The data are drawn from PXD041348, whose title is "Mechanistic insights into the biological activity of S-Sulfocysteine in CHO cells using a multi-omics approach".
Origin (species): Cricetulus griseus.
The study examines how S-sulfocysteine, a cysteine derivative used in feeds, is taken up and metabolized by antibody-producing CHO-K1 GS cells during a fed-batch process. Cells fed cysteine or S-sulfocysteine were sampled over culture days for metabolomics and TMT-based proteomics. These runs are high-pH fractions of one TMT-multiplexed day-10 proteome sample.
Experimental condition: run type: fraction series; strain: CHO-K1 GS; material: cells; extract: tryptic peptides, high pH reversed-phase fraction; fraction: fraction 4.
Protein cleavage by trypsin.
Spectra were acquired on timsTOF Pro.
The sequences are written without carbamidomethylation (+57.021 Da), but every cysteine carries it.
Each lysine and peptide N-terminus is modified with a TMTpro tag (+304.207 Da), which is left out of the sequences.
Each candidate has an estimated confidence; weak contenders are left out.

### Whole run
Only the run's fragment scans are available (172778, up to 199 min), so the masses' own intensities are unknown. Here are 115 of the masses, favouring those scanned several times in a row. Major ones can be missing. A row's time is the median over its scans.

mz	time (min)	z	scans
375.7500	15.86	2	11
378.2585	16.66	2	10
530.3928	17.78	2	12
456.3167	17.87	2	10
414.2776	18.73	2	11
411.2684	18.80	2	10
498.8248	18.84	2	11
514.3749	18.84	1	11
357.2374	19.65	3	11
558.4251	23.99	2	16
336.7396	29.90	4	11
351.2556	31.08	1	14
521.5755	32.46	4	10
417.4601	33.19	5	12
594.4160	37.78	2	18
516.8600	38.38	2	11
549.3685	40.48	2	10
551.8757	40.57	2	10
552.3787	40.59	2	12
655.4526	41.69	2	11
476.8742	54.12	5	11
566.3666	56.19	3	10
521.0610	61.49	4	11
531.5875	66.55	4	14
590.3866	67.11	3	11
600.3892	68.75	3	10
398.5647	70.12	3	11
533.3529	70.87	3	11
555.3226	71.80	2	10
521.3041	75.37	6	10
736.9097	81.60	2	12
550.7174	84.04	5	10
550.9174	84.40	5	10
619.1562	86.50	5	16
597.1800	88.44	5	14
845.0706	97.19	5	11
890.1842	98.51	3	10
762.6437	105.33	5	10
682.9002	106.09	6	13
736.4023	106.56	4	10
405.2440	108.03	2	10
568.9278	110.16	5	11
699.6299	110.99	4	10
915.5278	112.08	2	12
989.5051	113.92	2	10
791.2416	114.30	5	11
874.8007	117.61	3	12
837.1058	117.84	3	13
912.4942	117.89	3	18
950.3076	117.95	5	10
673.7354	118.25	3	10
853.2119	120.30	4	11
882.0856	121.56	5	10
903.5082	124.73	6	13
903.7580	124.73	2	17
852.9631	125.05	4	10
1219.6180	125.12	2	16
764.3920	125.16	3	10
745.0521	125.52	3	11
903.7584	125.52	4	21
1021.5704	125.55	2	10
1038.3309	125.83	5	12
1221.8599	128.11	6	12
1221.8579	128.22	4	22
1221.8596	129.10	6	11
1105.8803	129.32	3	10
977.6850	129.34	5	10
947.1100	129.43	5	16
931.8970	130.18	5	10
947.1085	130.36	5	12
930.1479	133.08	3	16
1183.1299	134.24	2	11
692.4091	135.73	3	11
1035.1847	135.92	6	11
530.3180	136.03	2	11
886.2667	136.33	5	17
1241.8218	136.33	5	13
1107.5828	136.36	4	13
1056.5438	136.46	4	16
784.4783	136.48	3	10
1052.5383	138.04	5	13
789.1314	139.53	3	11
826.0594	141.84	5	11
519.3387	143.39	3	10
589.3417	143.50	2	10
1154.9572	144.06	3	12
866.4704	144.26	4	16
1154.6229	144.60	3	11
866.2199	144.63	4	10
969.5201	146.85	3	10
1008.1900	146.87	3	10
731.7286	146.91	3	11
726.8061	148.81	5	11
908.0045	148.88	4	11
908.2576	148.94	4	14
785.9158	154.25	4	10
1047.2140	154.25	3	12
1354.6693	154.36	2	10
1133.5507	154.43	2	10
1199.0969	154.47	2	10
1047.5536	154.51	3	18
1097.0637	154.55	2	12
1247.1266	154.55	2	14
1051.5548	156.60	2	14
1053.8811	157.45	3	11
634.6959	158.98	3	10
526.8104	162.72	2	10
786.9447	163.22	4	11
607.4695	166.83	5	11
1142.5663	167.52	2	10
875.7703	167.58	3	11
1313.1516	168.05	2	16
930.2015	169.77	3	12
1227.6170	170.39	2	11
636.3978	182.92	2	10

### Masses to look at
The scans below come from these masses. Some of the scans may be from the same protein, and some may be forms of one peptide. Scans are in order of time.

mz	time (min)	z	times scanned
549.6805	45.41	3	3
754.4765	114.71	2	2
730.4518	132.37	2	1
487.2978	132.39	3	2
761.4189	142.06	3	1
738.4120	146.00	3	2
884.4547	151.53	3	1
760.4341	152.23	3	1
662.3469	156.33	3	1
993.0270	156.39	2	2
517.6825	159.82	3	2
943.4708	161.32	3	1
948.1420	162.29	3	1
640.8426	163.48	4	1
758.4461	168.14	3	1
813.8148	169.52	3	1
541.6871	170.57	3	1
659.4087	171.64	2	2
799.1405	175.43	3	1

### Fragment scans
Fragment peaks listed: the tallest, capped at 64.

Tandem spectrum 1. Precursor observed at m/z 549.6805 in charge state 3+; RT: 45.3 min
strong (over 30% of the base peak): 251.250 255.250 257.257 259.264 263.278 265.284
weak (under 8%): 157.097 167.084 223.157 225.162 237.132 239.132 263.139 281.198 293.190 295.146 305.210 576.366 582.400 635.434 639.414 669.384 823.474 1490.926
Possible peptides:
1. KSPSSTK, probability 60%
Peak annotations:
y5: 823.474

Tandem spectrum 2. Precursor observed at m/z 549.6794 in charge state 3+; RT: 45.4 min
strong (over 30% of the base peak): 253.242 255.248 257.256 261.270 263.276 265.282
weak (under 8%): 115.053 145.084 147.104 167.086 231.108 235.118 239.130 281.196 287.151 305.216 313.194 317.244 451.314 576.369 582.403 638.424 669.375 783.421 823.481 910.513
Possible peptides:
1. KSPSSTK, probability 90%
Peak annotations:
whole tag: 305.216
y1: 451.314
y5: 823.481
y6: 910.513

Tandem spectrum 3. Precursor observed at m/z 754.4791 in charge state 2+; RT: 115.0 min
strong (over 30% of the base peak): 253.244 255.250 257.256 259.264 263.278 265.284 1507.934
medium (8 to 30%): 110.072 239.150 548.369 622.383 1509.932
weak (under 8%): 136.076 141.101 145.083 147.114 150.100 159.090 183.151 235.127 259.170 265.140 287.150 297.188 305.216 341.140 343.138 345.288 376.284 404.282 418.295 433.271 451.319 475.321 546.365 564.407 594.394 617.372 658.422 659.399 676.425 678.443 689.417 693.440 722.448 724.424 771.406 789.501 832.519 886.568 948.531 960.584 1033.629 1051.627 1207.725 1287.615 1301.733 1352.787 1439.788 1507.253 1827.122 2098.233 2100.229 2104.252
Possible peptides:
1. VAFPLQPK, probability 90%
Peak annotations:
a1: 376.284
b1: 404.282
y1: 451.319
b2: 475.321
y2: 548.369
a3: 594.394
b3: 622.383
y3-NH3: 659.399
y3: 676.425
y4: 789.501
b5: 832.519
y5: 886.568
b6: 960.584
y6: 1033.629
precursor: 1507.934

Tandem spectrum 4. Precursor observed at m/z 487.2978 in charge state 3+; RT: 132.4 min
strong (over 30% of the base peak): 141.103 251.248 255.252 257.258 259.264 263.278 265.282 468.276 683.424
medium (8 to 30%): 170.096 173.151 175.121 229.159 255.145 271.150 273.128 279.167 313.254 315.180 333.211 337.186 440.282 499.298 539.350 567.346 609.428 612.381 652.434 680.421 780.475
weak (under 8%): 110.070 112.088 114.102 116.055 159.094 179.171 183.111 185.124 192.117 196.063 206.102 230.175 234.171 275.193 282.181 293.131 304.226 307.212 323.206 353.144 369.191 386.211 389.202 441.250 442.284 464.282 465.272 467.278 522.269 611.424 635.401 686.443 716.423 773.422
Possible peptides:
1. YVLPAILNPR, probability 90%
Peak annotations:
imm(R-NH3): 112.088
y1: 175.121
y2-NH3: 255.145
int. LPA: 282.181
y3-NH3: 369.191
y3: 386.211
a1: 440.282
b1: 468.276
y4: 499.298
a2: 539.350
b2: 567.346
y5: 612.381
a3: 652.434
b3: 680.421
y6: 683.424
y7: 780.475

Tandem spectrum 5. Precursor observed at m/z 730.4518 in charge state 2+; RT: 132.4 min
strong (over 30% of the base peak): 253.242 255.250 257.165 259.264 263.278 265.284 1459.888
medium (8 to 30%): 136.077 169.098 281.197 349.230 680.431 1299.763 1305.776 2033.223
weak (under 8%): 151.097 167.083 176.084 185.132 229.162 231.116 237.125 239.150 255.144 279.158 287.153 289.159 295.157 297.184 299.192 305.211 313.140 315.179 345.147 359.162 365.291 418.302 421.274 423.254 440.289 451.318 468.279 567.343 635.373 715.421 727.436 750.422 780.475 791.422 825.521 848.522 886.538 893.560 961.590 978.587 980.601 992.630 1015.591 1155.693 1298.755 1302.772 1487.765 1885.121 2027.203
The same neutral mass as scan 4, at another charge and at about the same time. Recurring here: that scan's b1, b2, b3 and y7.
Possible peptides:
1. YVLPAILNPR, probability 90%
Peak annotations:
imm(Y): 136.077
y2-NH3: 255.144
b1: 468.279
b2: 567.343
b3: 680.431
y7: 780.475
b5: 848.522
y8: 893.560
y9: 992.630

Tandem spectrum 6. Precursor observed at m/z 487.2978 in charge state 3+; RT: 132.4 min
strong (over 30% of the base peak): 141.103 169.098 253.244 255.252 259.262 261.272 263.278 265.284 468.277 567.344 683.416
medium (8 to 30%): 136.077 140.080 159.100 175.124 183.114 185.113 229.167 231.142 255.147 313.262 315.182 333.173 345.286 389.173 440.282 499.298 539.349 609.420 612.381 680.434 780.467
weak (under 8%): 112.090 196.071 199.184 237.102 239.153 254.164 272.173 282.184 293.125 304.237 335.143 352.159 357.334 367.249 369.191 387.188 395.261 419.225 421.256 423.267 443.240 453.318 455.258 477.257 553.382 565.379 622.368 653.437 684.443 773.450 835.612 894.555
Same precursor as scan 4 and at about the same time. Recurring here: that scan's b1, b2, b3, y4, y5, y6 and y7.
Possible peptides:
1. YVLPAILNPR, probability 90%
Peak annotations:
imm(Y): 136.077
y2-NH3: 255.147
y2: 272.173
y3-NH3: 369.191
a1: 440.282
b1: 468.277
y4: 499.298
a2: 539.349
b2: 567.344
y5: 612.381
b3: 680.434
y6: 683.416
y7: 780.467

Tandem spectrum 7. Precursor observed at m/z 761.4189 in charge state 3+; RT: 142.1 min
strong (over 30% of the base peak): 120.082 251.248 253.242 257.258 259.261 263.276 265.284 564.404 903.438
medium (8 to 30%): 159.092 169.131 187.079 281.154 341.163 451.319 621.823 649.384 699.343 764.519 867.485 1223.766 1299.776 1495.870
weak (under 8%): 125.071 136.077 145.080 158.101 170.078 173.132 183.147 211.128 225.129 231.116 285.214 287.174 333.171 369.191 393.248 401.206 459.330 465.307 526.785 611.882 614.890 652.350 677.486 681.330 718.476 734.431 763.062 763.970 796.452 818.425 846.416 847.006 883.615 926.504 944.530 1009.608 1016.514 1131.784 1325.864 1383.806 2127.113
Possible peptides:
1. CFSFGIGEGASTSLIK, probability 99%
Peak annotations:
imm(F): 120.082
y1: 451.319
y2: 564.404
y3: 677.486
b3-H2O: 681.330
b3: 699.343
y4: 764.519
b4: 846.416
b5: 903.438
b6: 1016.514
Apparently also in the isolation window: SVSAFAPICNPVLCPWGKK (4+, m/z 761.68): b4 649.384, b5 796.452, b6 867.485, y2 883.615, y5 1223.766, y6 1383.806

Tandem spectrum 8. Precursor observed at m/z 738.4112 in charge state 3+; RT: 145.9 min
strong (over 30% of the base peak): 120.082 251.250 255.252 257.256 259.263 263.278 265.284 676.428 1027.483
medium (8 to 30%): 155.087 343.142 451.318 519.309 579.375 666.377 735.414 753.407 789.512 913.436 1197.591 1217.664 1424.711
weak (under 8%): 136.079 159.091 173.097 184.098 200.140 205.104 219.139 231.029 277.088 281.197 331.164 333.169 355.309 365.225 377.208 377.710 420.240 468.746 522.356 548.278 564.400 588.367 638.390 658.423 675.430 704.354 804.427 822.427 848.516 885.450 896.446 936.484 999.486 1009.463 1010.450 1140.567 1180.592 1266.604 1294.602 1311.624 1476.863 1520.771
Possible peptides:
1. DVFSCNIGNLLPGAK, probability 99%
Peak annotations:
imm(F): 120.082
b1: 420.240
y1: 451.318
b2: 519.309
y2: 522.356
y3: 579.375
y4-H2O: 658.423
b3: 666.377
y4: 676.428
b4: 753.407
y5: 789.512
b5: 913.436
a6: 999.486
b6-H2O: 1009.463
b6-NH3: 1010.450
b6: 1027.483
b7: 1140.567
b8: 1197.591
b9-NH3: 1294.602
b9: 1311.624
b10: 1424.711
b11-NH3: 1520.771

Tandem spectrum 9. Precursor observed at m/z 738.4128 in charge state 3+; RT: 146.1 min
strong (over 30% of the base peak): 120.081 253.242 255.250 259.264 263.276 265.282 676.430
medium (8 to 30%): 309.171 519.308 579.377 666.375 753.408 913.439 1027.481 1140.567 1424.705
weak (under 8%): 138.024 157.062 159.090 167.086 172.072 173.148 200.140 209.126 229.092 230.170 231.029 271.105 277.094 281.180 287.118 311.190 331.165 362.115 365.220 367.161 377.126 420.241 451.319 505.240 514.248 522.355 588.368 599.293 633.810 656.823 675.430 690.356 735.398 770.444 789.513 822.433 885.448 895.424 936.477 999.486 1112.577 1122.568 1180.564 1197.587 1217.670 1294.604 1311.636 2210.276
Same precursor as scan 8 and at about the same time. The peaks in common include that scan's b8, b9, b10, y1, y2, y3, y4 and y5.
Possible peptides:
1. DVFSCNIGNLLPGAK, probability 99%
Peak annotations:
imm(F): 120.081
int. GN: 172.072
int. SCN: 362.115
b1: 420.241
y1: 451.319
b2: 519.308
y2: 522.355
y3: 579.377
b3: 666.375
y4: 676.430
b4-H2O: 735.398
b4: 753.408
y5: 789.513
a5: 885.448
b5-H2O: 895.424
b5: 913.439
a6: 999.486
b6: 1027.481
a7: 1112.577
b7: 1140.567
b8-NH3: 1180.564
b8: 1197.587
b9-NH3: 1294.604
b9: 1311.636
b10: 1424.705

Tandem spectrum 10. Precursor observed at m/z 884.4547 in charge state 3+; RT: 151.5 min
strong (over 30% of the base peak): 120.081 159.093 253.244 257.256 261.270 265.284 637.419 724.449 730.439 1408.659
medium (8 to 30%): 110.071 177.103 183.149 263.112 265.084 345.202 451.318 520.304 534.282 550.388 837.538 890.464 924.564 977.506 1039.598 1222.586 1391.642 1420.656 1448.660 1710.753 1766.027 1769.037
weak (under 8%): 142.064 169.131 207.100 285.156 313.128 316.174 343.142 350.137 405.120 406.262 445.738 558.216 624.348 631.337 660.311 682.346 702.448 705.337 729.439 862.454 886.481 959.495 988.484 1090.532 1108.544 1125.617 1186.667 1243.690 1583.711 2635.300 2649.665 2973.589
Possible peptides:
1. TNPICSMNWGFDSISSVK, probability 99%
Peak annotations:
imm(F): 120.081
imm(W): 159.093
int. FDS: 350.137
b1: 406.262
y1: 451.318
b2: 520.304
y2: 550.388
y3: 637.419
a4: 702.448
y4: 724.449
b4: 730.439
y5: 837.538
b5: 890.464
y6: 924.564
b6-H2O: 959.495
b6: 977.506
y7: 1039.598
b7-H2O: 1090.532
b7: 1108.544
y8: 1186.667
b8: 1222.586
y9: 1243.690
b9-NH3: 1391.642
b9: 1408.659
b10-NH3: 1448.660
b12-NH3: 1710.753

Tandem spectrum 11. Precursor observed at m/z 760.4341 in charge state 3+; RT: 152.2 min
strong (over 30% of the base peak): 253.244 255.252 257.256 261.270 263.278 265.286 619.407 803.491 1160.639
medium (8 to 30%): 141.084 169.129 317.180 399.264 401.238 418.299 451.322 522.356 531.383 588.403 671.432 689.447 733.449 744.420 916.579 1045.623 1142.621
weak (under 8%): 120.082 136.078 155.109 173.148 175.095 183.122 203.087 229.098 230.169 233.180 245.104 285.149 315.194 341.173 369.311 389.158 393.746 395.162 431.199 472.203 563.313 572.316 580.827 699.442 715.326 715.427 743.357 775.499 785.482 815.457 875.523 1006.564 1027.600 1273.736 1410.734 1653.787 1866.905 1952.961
Possible peptides:
1. ILGTNLEDIMAANPAK, probability 99%
Peak annotations:
b1: 418.299
y1: 451.322
int. NLED: 472.203
y2: 522.356
b2: 531.383
b3: 588.403
y3: 619.407
b4-H2O: 671.432
b4: 689.447
y4: 733.449
a5: 775.499
b5-H2O: 785.482
b5: 803.491
y6: 875.523
b6: 916.579
y7: 1006.564
b7-H2O: 1027.600
b7: 1045.623
b8-H2O: 1142.621
b8: 1160.639
b9: 1273.736

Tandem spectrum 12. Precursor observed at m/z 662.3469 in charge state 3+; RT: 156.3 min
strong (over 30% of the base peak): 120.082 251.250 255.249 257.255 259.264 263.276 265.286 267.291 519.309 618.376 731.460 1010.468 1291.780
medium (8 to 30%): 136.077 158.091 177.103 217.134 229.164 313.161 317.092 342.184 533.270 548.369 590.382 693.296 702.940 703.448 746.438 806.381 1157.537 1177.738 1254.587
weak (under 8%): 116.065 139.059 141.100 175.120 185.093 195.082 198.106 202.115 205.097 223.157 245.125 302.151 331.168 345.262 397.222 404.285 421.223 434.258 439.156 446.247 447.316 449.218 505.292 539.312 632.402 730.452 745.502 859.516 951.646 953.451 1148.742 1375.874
Possible peptides:
1. VDVIPFGFICSSPSR, probability 90%
Peak annotations:
imm(F): 120.082
y1-NH3: 158.091
y1: 175.120
y2-NH3: 245.125
int. PFG: 302.151
b1: 404.285
int. PFGF: 449.218
b2: 519.309
y5: 533.270
a3: 590.382
b3: 618.376
y6: 693.296
b4: 731.460
y7: 806.381
y8: 953.451
y9: 1010.468
y10: 1157.537
y11: 1254.587

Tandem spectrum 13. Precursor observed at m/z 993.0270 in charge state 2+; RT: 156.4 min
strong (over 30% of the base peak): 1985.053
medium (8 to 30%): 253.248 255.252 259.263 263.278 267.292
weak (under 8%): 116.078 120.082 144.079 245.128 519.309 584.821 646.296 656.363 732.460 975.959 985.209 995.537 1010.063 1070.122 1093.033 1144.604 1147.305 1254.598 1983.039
Possible peptides:
1. VDVIPFGFICSSPSR, probability 60%
Peak annotations:
imm(F): 120.082
y2-NH3: 245.128
b2: 519.309
y11: 1254.598
precursor: 1985.053

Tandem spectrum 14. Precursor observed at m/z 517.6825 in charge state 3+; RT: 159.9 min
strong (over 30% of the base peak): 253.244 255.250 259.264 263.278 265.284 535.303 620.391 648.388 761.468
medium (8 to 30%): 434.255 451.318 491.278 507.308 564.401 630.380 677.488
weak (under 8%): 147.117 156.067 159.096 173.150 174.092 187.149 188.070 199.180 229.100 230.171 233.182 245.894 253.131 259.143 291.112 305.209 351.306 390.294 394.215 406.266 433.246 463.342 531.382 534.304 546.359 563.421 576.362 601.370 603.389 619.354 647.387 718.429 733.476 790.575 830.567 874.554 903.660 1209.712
Possible peptides:
1. ETLLLLLK, probability 75%
2. ETLILLLK, probability 25%
The sequence fits with Ile and with Leu.
Peak annotations for the first candidate:
a1: 406.266
b1: 434.255
y1: 451.318
a2: 507.308
b2: 535.303
y2: 564.401
a3: 620.391
b3-H2O: 630.380
b3: 648.388
y3: 677.488
a4: 733.476
b4: 761.468
y4: 790.575
b5: 874.554
y5: 903.660

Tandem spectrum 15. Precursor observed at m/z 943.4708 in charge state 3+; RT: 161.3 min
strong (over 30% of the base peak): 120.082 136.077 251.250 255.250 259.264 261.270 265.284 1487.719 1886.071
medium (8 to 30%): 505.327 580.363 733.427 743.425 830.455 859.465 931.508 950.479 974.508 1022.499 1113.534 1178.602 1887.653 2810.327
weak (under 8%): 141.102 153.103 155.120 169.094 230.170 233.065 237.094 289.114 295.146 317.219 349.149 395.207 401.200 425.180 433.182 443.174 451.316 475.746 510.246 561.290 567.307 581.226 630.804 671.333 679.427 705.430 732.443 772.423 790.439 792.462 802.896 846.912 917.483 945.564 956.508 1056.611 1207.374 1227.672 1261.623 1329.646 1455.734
Possible peptides:
1. SLPMGCYFNIYGFGSSYEK, probability 99%
Peak annotations:
imm(F): 120.082
imm(Y): 136.077
int. GFGS: 349.149
int. YFN: 425.180
y1: 451.316
b2: 505.327
y7++: 561.290
y2: 580.363
y9++: 671.333
a4: 705.430
b4: 733.427
y3: 743.425
b5-H2O: 772.423
b5: 790.439
y4: 830.455
y5: 917.483
b6: 950.479
y6-H2O: 956.508
y6: 974.508
b7: 1113.534
y8: 1178.602
b10: 1487.719

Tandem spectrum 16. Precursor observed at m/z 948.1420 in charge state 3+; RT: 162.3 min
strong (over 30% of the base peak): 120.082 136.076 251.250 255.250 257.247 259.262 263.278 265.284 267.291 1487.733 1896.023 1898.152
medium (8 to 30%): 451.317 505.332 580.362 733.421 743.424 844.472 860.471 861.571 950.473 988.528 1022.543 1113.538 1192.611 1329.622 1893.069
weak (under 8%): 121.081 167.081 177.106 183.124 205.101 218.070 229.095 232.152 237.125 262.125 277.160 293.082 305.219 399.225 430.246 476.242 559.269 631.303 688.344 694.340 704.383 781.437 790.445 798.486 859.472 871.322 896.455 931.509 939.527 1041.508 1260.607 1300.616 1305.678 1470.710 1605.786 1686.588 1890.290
Possible peptides:
1. SLPMGCYFNIYGFGSTYEK, probability 99%
Peak annotations:
imm(F): 120.082
imm(Y): 136.076
y1: 451.317
b2: 505.332
y2: 580.362
b4: 733.421
y3: 743.424
b5: 790.445
y4: 844.472
y5: 931.509
b6: 950.473
y6: 988.528
b7: 1113.538
y8: 1192.611
b8: 1260.607
b10-NH3: 1470.710
b10: 1487.733

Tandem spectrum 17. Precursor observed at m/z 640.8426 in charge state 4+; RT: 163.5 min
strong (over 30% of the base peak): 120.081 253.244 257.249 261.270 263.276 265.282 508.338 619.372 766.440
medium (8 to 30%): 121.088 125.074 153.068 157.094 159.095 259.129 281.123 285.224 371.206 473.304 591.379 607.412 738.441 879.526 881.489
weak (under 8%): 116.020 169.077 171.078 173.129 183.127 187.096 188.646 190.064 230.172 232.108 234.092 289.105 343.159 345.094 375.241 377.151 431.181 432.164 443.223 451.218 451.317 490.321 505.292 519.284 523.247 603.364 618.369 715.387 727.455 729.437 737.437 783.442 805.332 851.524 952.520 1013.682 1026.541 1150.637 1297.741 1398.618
Possible peptides:
1. VQSNCSLSPIQYLAEDK, probability 90%
Peak annotations:
y1: 451.317
a3: 591.379
b3: 619.372
y4: 766.440
y5: 879.526
Apparently also in the isolation window: VSQFLVDGVCTVANCVGK (4+, m/z 641.10): y2 508.338, y3 607.412, y5 881.489, y6 952.520, b8 1150.637

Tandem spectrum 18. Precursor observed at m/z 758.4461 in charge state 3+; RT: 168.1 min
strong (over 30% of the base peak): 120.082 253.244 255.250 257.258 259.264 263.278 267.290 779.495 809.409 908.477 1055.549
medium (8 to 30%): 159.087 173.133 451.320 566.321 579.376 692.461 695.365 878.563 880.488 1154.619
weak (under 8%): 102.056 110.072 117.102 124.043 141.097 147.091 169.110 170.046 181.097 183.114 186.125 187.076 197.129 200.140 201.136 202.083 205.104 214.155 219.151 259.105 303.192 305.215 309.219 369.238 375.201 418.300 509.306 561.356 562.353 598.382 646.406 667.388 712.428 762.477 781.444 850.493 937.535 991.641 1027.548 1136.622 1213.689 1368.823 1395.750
Possible peptides:
1. GFGENVFVQLVSLQK, probability 99%
Peak annotations:
imm(E): 102.056
imm(F): 120.082
whole tag: 305.215
int. FVQ: 375.201
y1: 451.320
b2: 509.306
y2-NH3: 562.353
b3: 566.321
y2: 579.376
y3: 692.461
b4: 695.365
y4-NH3: 762.477
y4: 779.495
b5: 809.409
y5: 878.563
a6: 880.488
b6: 908.477
y6: 991.641
a7: 1027.548
b7: 1055.549
b8-H2O: 1136.622
b8: 1154.619
b10: 1395.750

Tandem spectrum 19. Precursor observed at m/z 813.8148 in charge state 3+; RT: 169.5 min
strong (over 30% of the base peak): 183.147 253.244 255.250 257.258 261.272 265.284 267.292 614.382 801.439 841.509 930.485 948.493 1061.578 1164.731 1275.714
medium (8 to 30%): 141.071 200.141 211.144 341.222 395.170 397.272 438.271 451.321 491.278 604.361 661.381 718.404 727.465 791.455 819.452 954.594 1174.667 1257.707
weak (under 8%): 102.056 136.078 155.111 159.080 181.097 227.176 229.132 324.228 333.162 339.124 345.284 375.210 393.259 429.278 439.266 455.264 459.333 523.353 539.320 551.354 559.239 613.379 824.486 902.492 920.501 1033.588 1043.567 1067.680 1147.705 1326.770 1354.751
Possible peptides:
1. ADLGGTEILTPLLNIYK, probability 99%
Peak annotations:
imm(E): 102.056
imm(Y): 136.078
int. PL-CO: 183.147
int. PL: 211.144
int. IL: 227.176
int. PLL: 324.228
int. PLLN: 438.271
y1: 451.321
b2: 491.278
int. PLLNI: 551.354
b3: 604.361
y2: 614.382
b4: 661.381
b5: 718.404
y3: 727.465
a6: 791.455
b6-H2O: 801.439
b6: 819.452
y4-NH3: 824.486
y4: 841.509
a7: 920.501
b7-H2O: 930.485
b7: 948.493
y5: 954.594
a8: 1033.588
b8-H2O: 1043.567
b8: 1061.578
y6: 1067.680
y7-NH3: 1147.705
y7: 1164.731
b9: 1174.667
b10-H2O: 1257.707
b10: 1275.714
b11-H2O: 1354.751

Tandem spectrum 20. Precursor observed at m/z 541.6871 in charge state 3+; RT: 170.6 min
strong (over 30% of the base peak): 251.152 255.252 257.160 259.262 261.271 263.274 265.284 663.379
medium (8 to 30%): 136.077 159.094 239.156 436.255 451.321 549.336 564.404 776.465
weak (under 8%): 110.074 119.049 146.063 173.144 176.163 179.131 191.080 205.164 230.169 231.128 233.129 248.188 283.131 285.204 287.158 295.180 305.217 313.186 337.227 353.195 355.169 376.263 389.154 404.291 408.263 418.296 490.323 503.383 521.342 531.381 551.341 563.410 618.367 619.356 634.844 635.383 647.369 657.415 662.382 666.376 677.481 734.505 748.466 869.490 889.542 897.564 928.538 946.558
Possible peptides:
1. MLNLLGILK, probability 99%
Peak annotations:
a1: 408.263
b1: 436.255
y1: 451.321
a2: 521.342
b2: 549.336
y2: 564.404
a3: 635.383
b3: 663.379
y3: 677.481
y4: 734.505
a4: 748.466
b4: 776.465
b5: 889.542
b6: 946.558

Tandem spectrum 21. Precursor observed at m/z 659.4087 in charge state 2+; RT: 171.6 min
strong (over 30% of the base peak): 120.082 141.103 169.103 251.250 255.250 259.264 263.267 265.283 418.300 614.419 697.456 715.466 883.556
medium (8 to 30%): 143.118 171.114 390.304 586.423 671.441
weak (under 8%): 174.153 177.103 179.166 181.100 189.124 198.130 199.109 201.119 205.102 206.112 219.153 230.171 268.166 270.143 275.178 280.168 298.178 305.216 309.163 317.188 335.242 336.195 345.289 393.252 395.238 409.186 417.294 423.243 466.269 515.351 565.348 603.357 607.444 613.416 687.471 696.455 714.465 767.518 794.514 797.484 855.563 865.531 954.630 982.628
Possible peptides:
1. LPVTPAVFGL, probability 99%
Peak annotations:
imm(F): 120.082
y2-H2O: 171.114
y2: 189.124
int. TP: 199.109
int. PAV: 268.166
int. TPA: 270.143
int. PVT-H2O: 280.168
int. PVT: 298.178
whole tag: 305.216
y3: 336.195
a1: 390.304
b1: 418.300
int. PVTPA: 466.269
b2: 515.351
a3: 586.423
y6: 603.357
b3: 614.419
a4: 687.471
b4-H2O: 697.456
b4: 715.466
b5-H2O: 794.514
a6: 855.563
b6-H2O: 865.531
b6: 883.556
a7: 954.630
b7: 982.628

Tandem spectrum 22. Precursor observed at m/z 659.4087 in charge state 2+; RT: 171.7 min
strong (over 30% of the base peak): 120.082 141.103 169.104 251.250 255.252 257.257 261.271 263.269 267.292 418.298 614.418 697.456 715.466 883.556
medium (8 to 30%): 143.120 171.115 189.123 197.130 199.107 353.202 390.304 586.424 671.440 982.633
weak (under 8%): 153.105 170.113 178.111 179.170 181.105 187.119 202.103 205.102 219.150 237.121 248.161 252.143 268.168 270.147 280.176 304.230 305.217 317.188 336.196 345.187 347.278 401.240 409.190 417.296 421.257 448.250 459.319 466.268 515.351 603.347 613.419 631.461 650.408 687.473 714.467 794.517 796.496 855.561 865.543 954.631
Same precursor as scan 21 and at about the same time. Shared peaks include that scan's b1, b2, b3, b4, b6, b7, y2 and y6.
Possible peptides:
1. LPVTPAVFGL, probability 99%
Peak annotations:
imm(F): 120.082
y2: 189.123
int. PV: 197.130
int. TP: 199.107
int. TPA: 270.147
a1: 390.304
b1: 418.298
int. PVTPA: 466.268
b2: 515.351
a3: 586.424
y6: 603.347
b3: 614.418
precursor-H2O++: 650.408
a4: 687.473
b4-H2O: 697.456
b4: 715.466
a6: 855.561
b6-H2O: 865.543
b6: 883.556
a7: 954.631
b7: 982.633

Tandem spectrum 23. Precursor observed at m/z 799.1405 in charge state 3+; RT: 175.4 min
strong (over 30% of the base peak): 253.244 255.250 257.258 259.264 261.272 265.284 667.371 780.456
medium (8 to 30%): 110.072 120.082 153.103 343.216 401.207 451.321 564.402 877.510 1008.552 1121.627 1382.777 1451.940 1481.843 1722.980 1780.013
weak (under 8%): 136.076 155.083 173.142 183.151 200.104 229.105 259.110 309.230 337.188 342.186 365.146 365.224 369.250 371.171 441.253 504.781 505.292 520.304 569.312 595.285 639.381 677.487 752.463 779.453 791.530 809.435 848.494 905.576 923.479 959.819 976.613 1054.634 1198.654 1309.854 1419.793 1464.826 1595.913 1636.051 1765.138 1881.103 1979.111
Possible peptides:
1. AGSFIPMLVQAANNILK, probability 99%
Peak annotations:
imm(F): 120.082
int. IPM: 342.186
int. PMLV: 441.253
y1: 451.321
b3: 520.304
y2: 564.402
int. PMLVQ: 569.312
a4: 639.381
b4: 667.371
y3: 677.487
a5: 752.463
b5: 780.456
y4: 791.530
b6: 877.510
y5: 905.576
y6: 976.613
b7: 1008.552
b8: 1121.627
b11: 1419.793

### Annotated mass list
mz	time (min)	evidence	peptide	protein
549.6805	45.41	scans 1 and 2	KSPSSTK	von Willebrand factor A domain-containing protein 5A (A0A9J7FSJ4)
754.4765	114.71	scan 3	VAFPLQPK	von Willebrand factor A domain-containing protein 5A (A0A9J7FSJ4)
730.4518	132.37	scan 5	YVLPAILNPR	von Willebrand factor A domain-containing protein 5A (A0A9J7FSJ4)
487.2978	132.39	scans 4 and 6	YVLPAILNPR	von Willebrand factor A domain-containing protein 5A (A0A9J7FSJ4)
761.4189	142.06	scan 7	CFSFGIGEGASTSLIK	von Willebrand factor A domain-containing protein 5A (A0A9J7FSJ4)
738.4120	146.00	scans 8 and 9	DVFSCNIGNLLPGAK	von Willebrand factor A domain-containing protein 5A (A0A9J7FSJ4)
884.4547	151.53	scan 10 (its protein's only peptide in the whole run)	TNPICSMNWGFDSISSVK	Dcaf13 (rests on one peptide)
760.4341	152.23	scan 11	ILGTNLEDIMAANPAK	von Willebrand factor A domain-containing protein 5A (A0A9J7FSJ4)
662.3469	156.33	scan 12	VDVIPFGFICSSPSR	von Willebrand factor A domain-containing protein 5A (A0A9J7FSJ4)
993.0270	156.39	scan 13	VDVIPFGFICSSPSR (uncertain)	von Willebrand factor A domain-containing protein 5A (A0A9J7FSJ4), if the peptide is right
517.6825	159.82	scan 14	ETLLLLLK (I or L uncertain)	von Willebrand factor A domain-containing protein 5A (A0A9J7FSJ4)
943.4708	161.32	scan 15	SLPMGCYFNIYGFGSSYEK	a variant or close relative of von Willebrand factor A domain-containing protein 5A (A0A9J7FSJ4)
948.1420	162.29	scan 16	SLPMGCYFNIYGFGSTYEK	von Willebrand factor A domain-containing protein 5A (A0A9J7FSJ4)
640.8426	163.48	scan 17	VQSNCSLSPIQYLAEDK	a variant or close relative of von Willebrand factor A domain-containing protein 5A (A0A9J7FSJ4)
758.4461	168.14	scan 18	GFGENVFVQLVSLQK	von Willebrand factor A domain-containing protein 5A (A0A9J7FSJ4)
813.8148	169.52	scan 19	ADLGGTEILTPLLNIYK	a variant or close relative of von Willebrand factor A domain-containing protein 5A (A0A9J7FSJ4)
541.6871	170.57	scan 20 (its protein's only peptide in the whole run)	MLNLLGILK	Ift81 (rests on one peptide)
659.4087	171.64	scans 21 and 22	LPVTPAVFGL	von Willebrand factor A domain-containing protein 5A (A0A9J7FSJ4)
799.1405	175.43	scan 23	AGSFIPMLVQAANNILK	von Willebrand factor A domain-containing protein 5A (A0A9J7FSJ4)

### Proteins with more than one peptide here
- Scans 2, 3, 4, 5, 6, 7, 8, 9, 11, 12, 14, 15, 16, 17, 18, 19, 21, 22 and 23: 15 peptides of von Willebrand factor A domain-containing protein 5A (LOC100763569, A0A9J7FSJ4) or of its close relatives. Scans 1 and 13 may belong here too.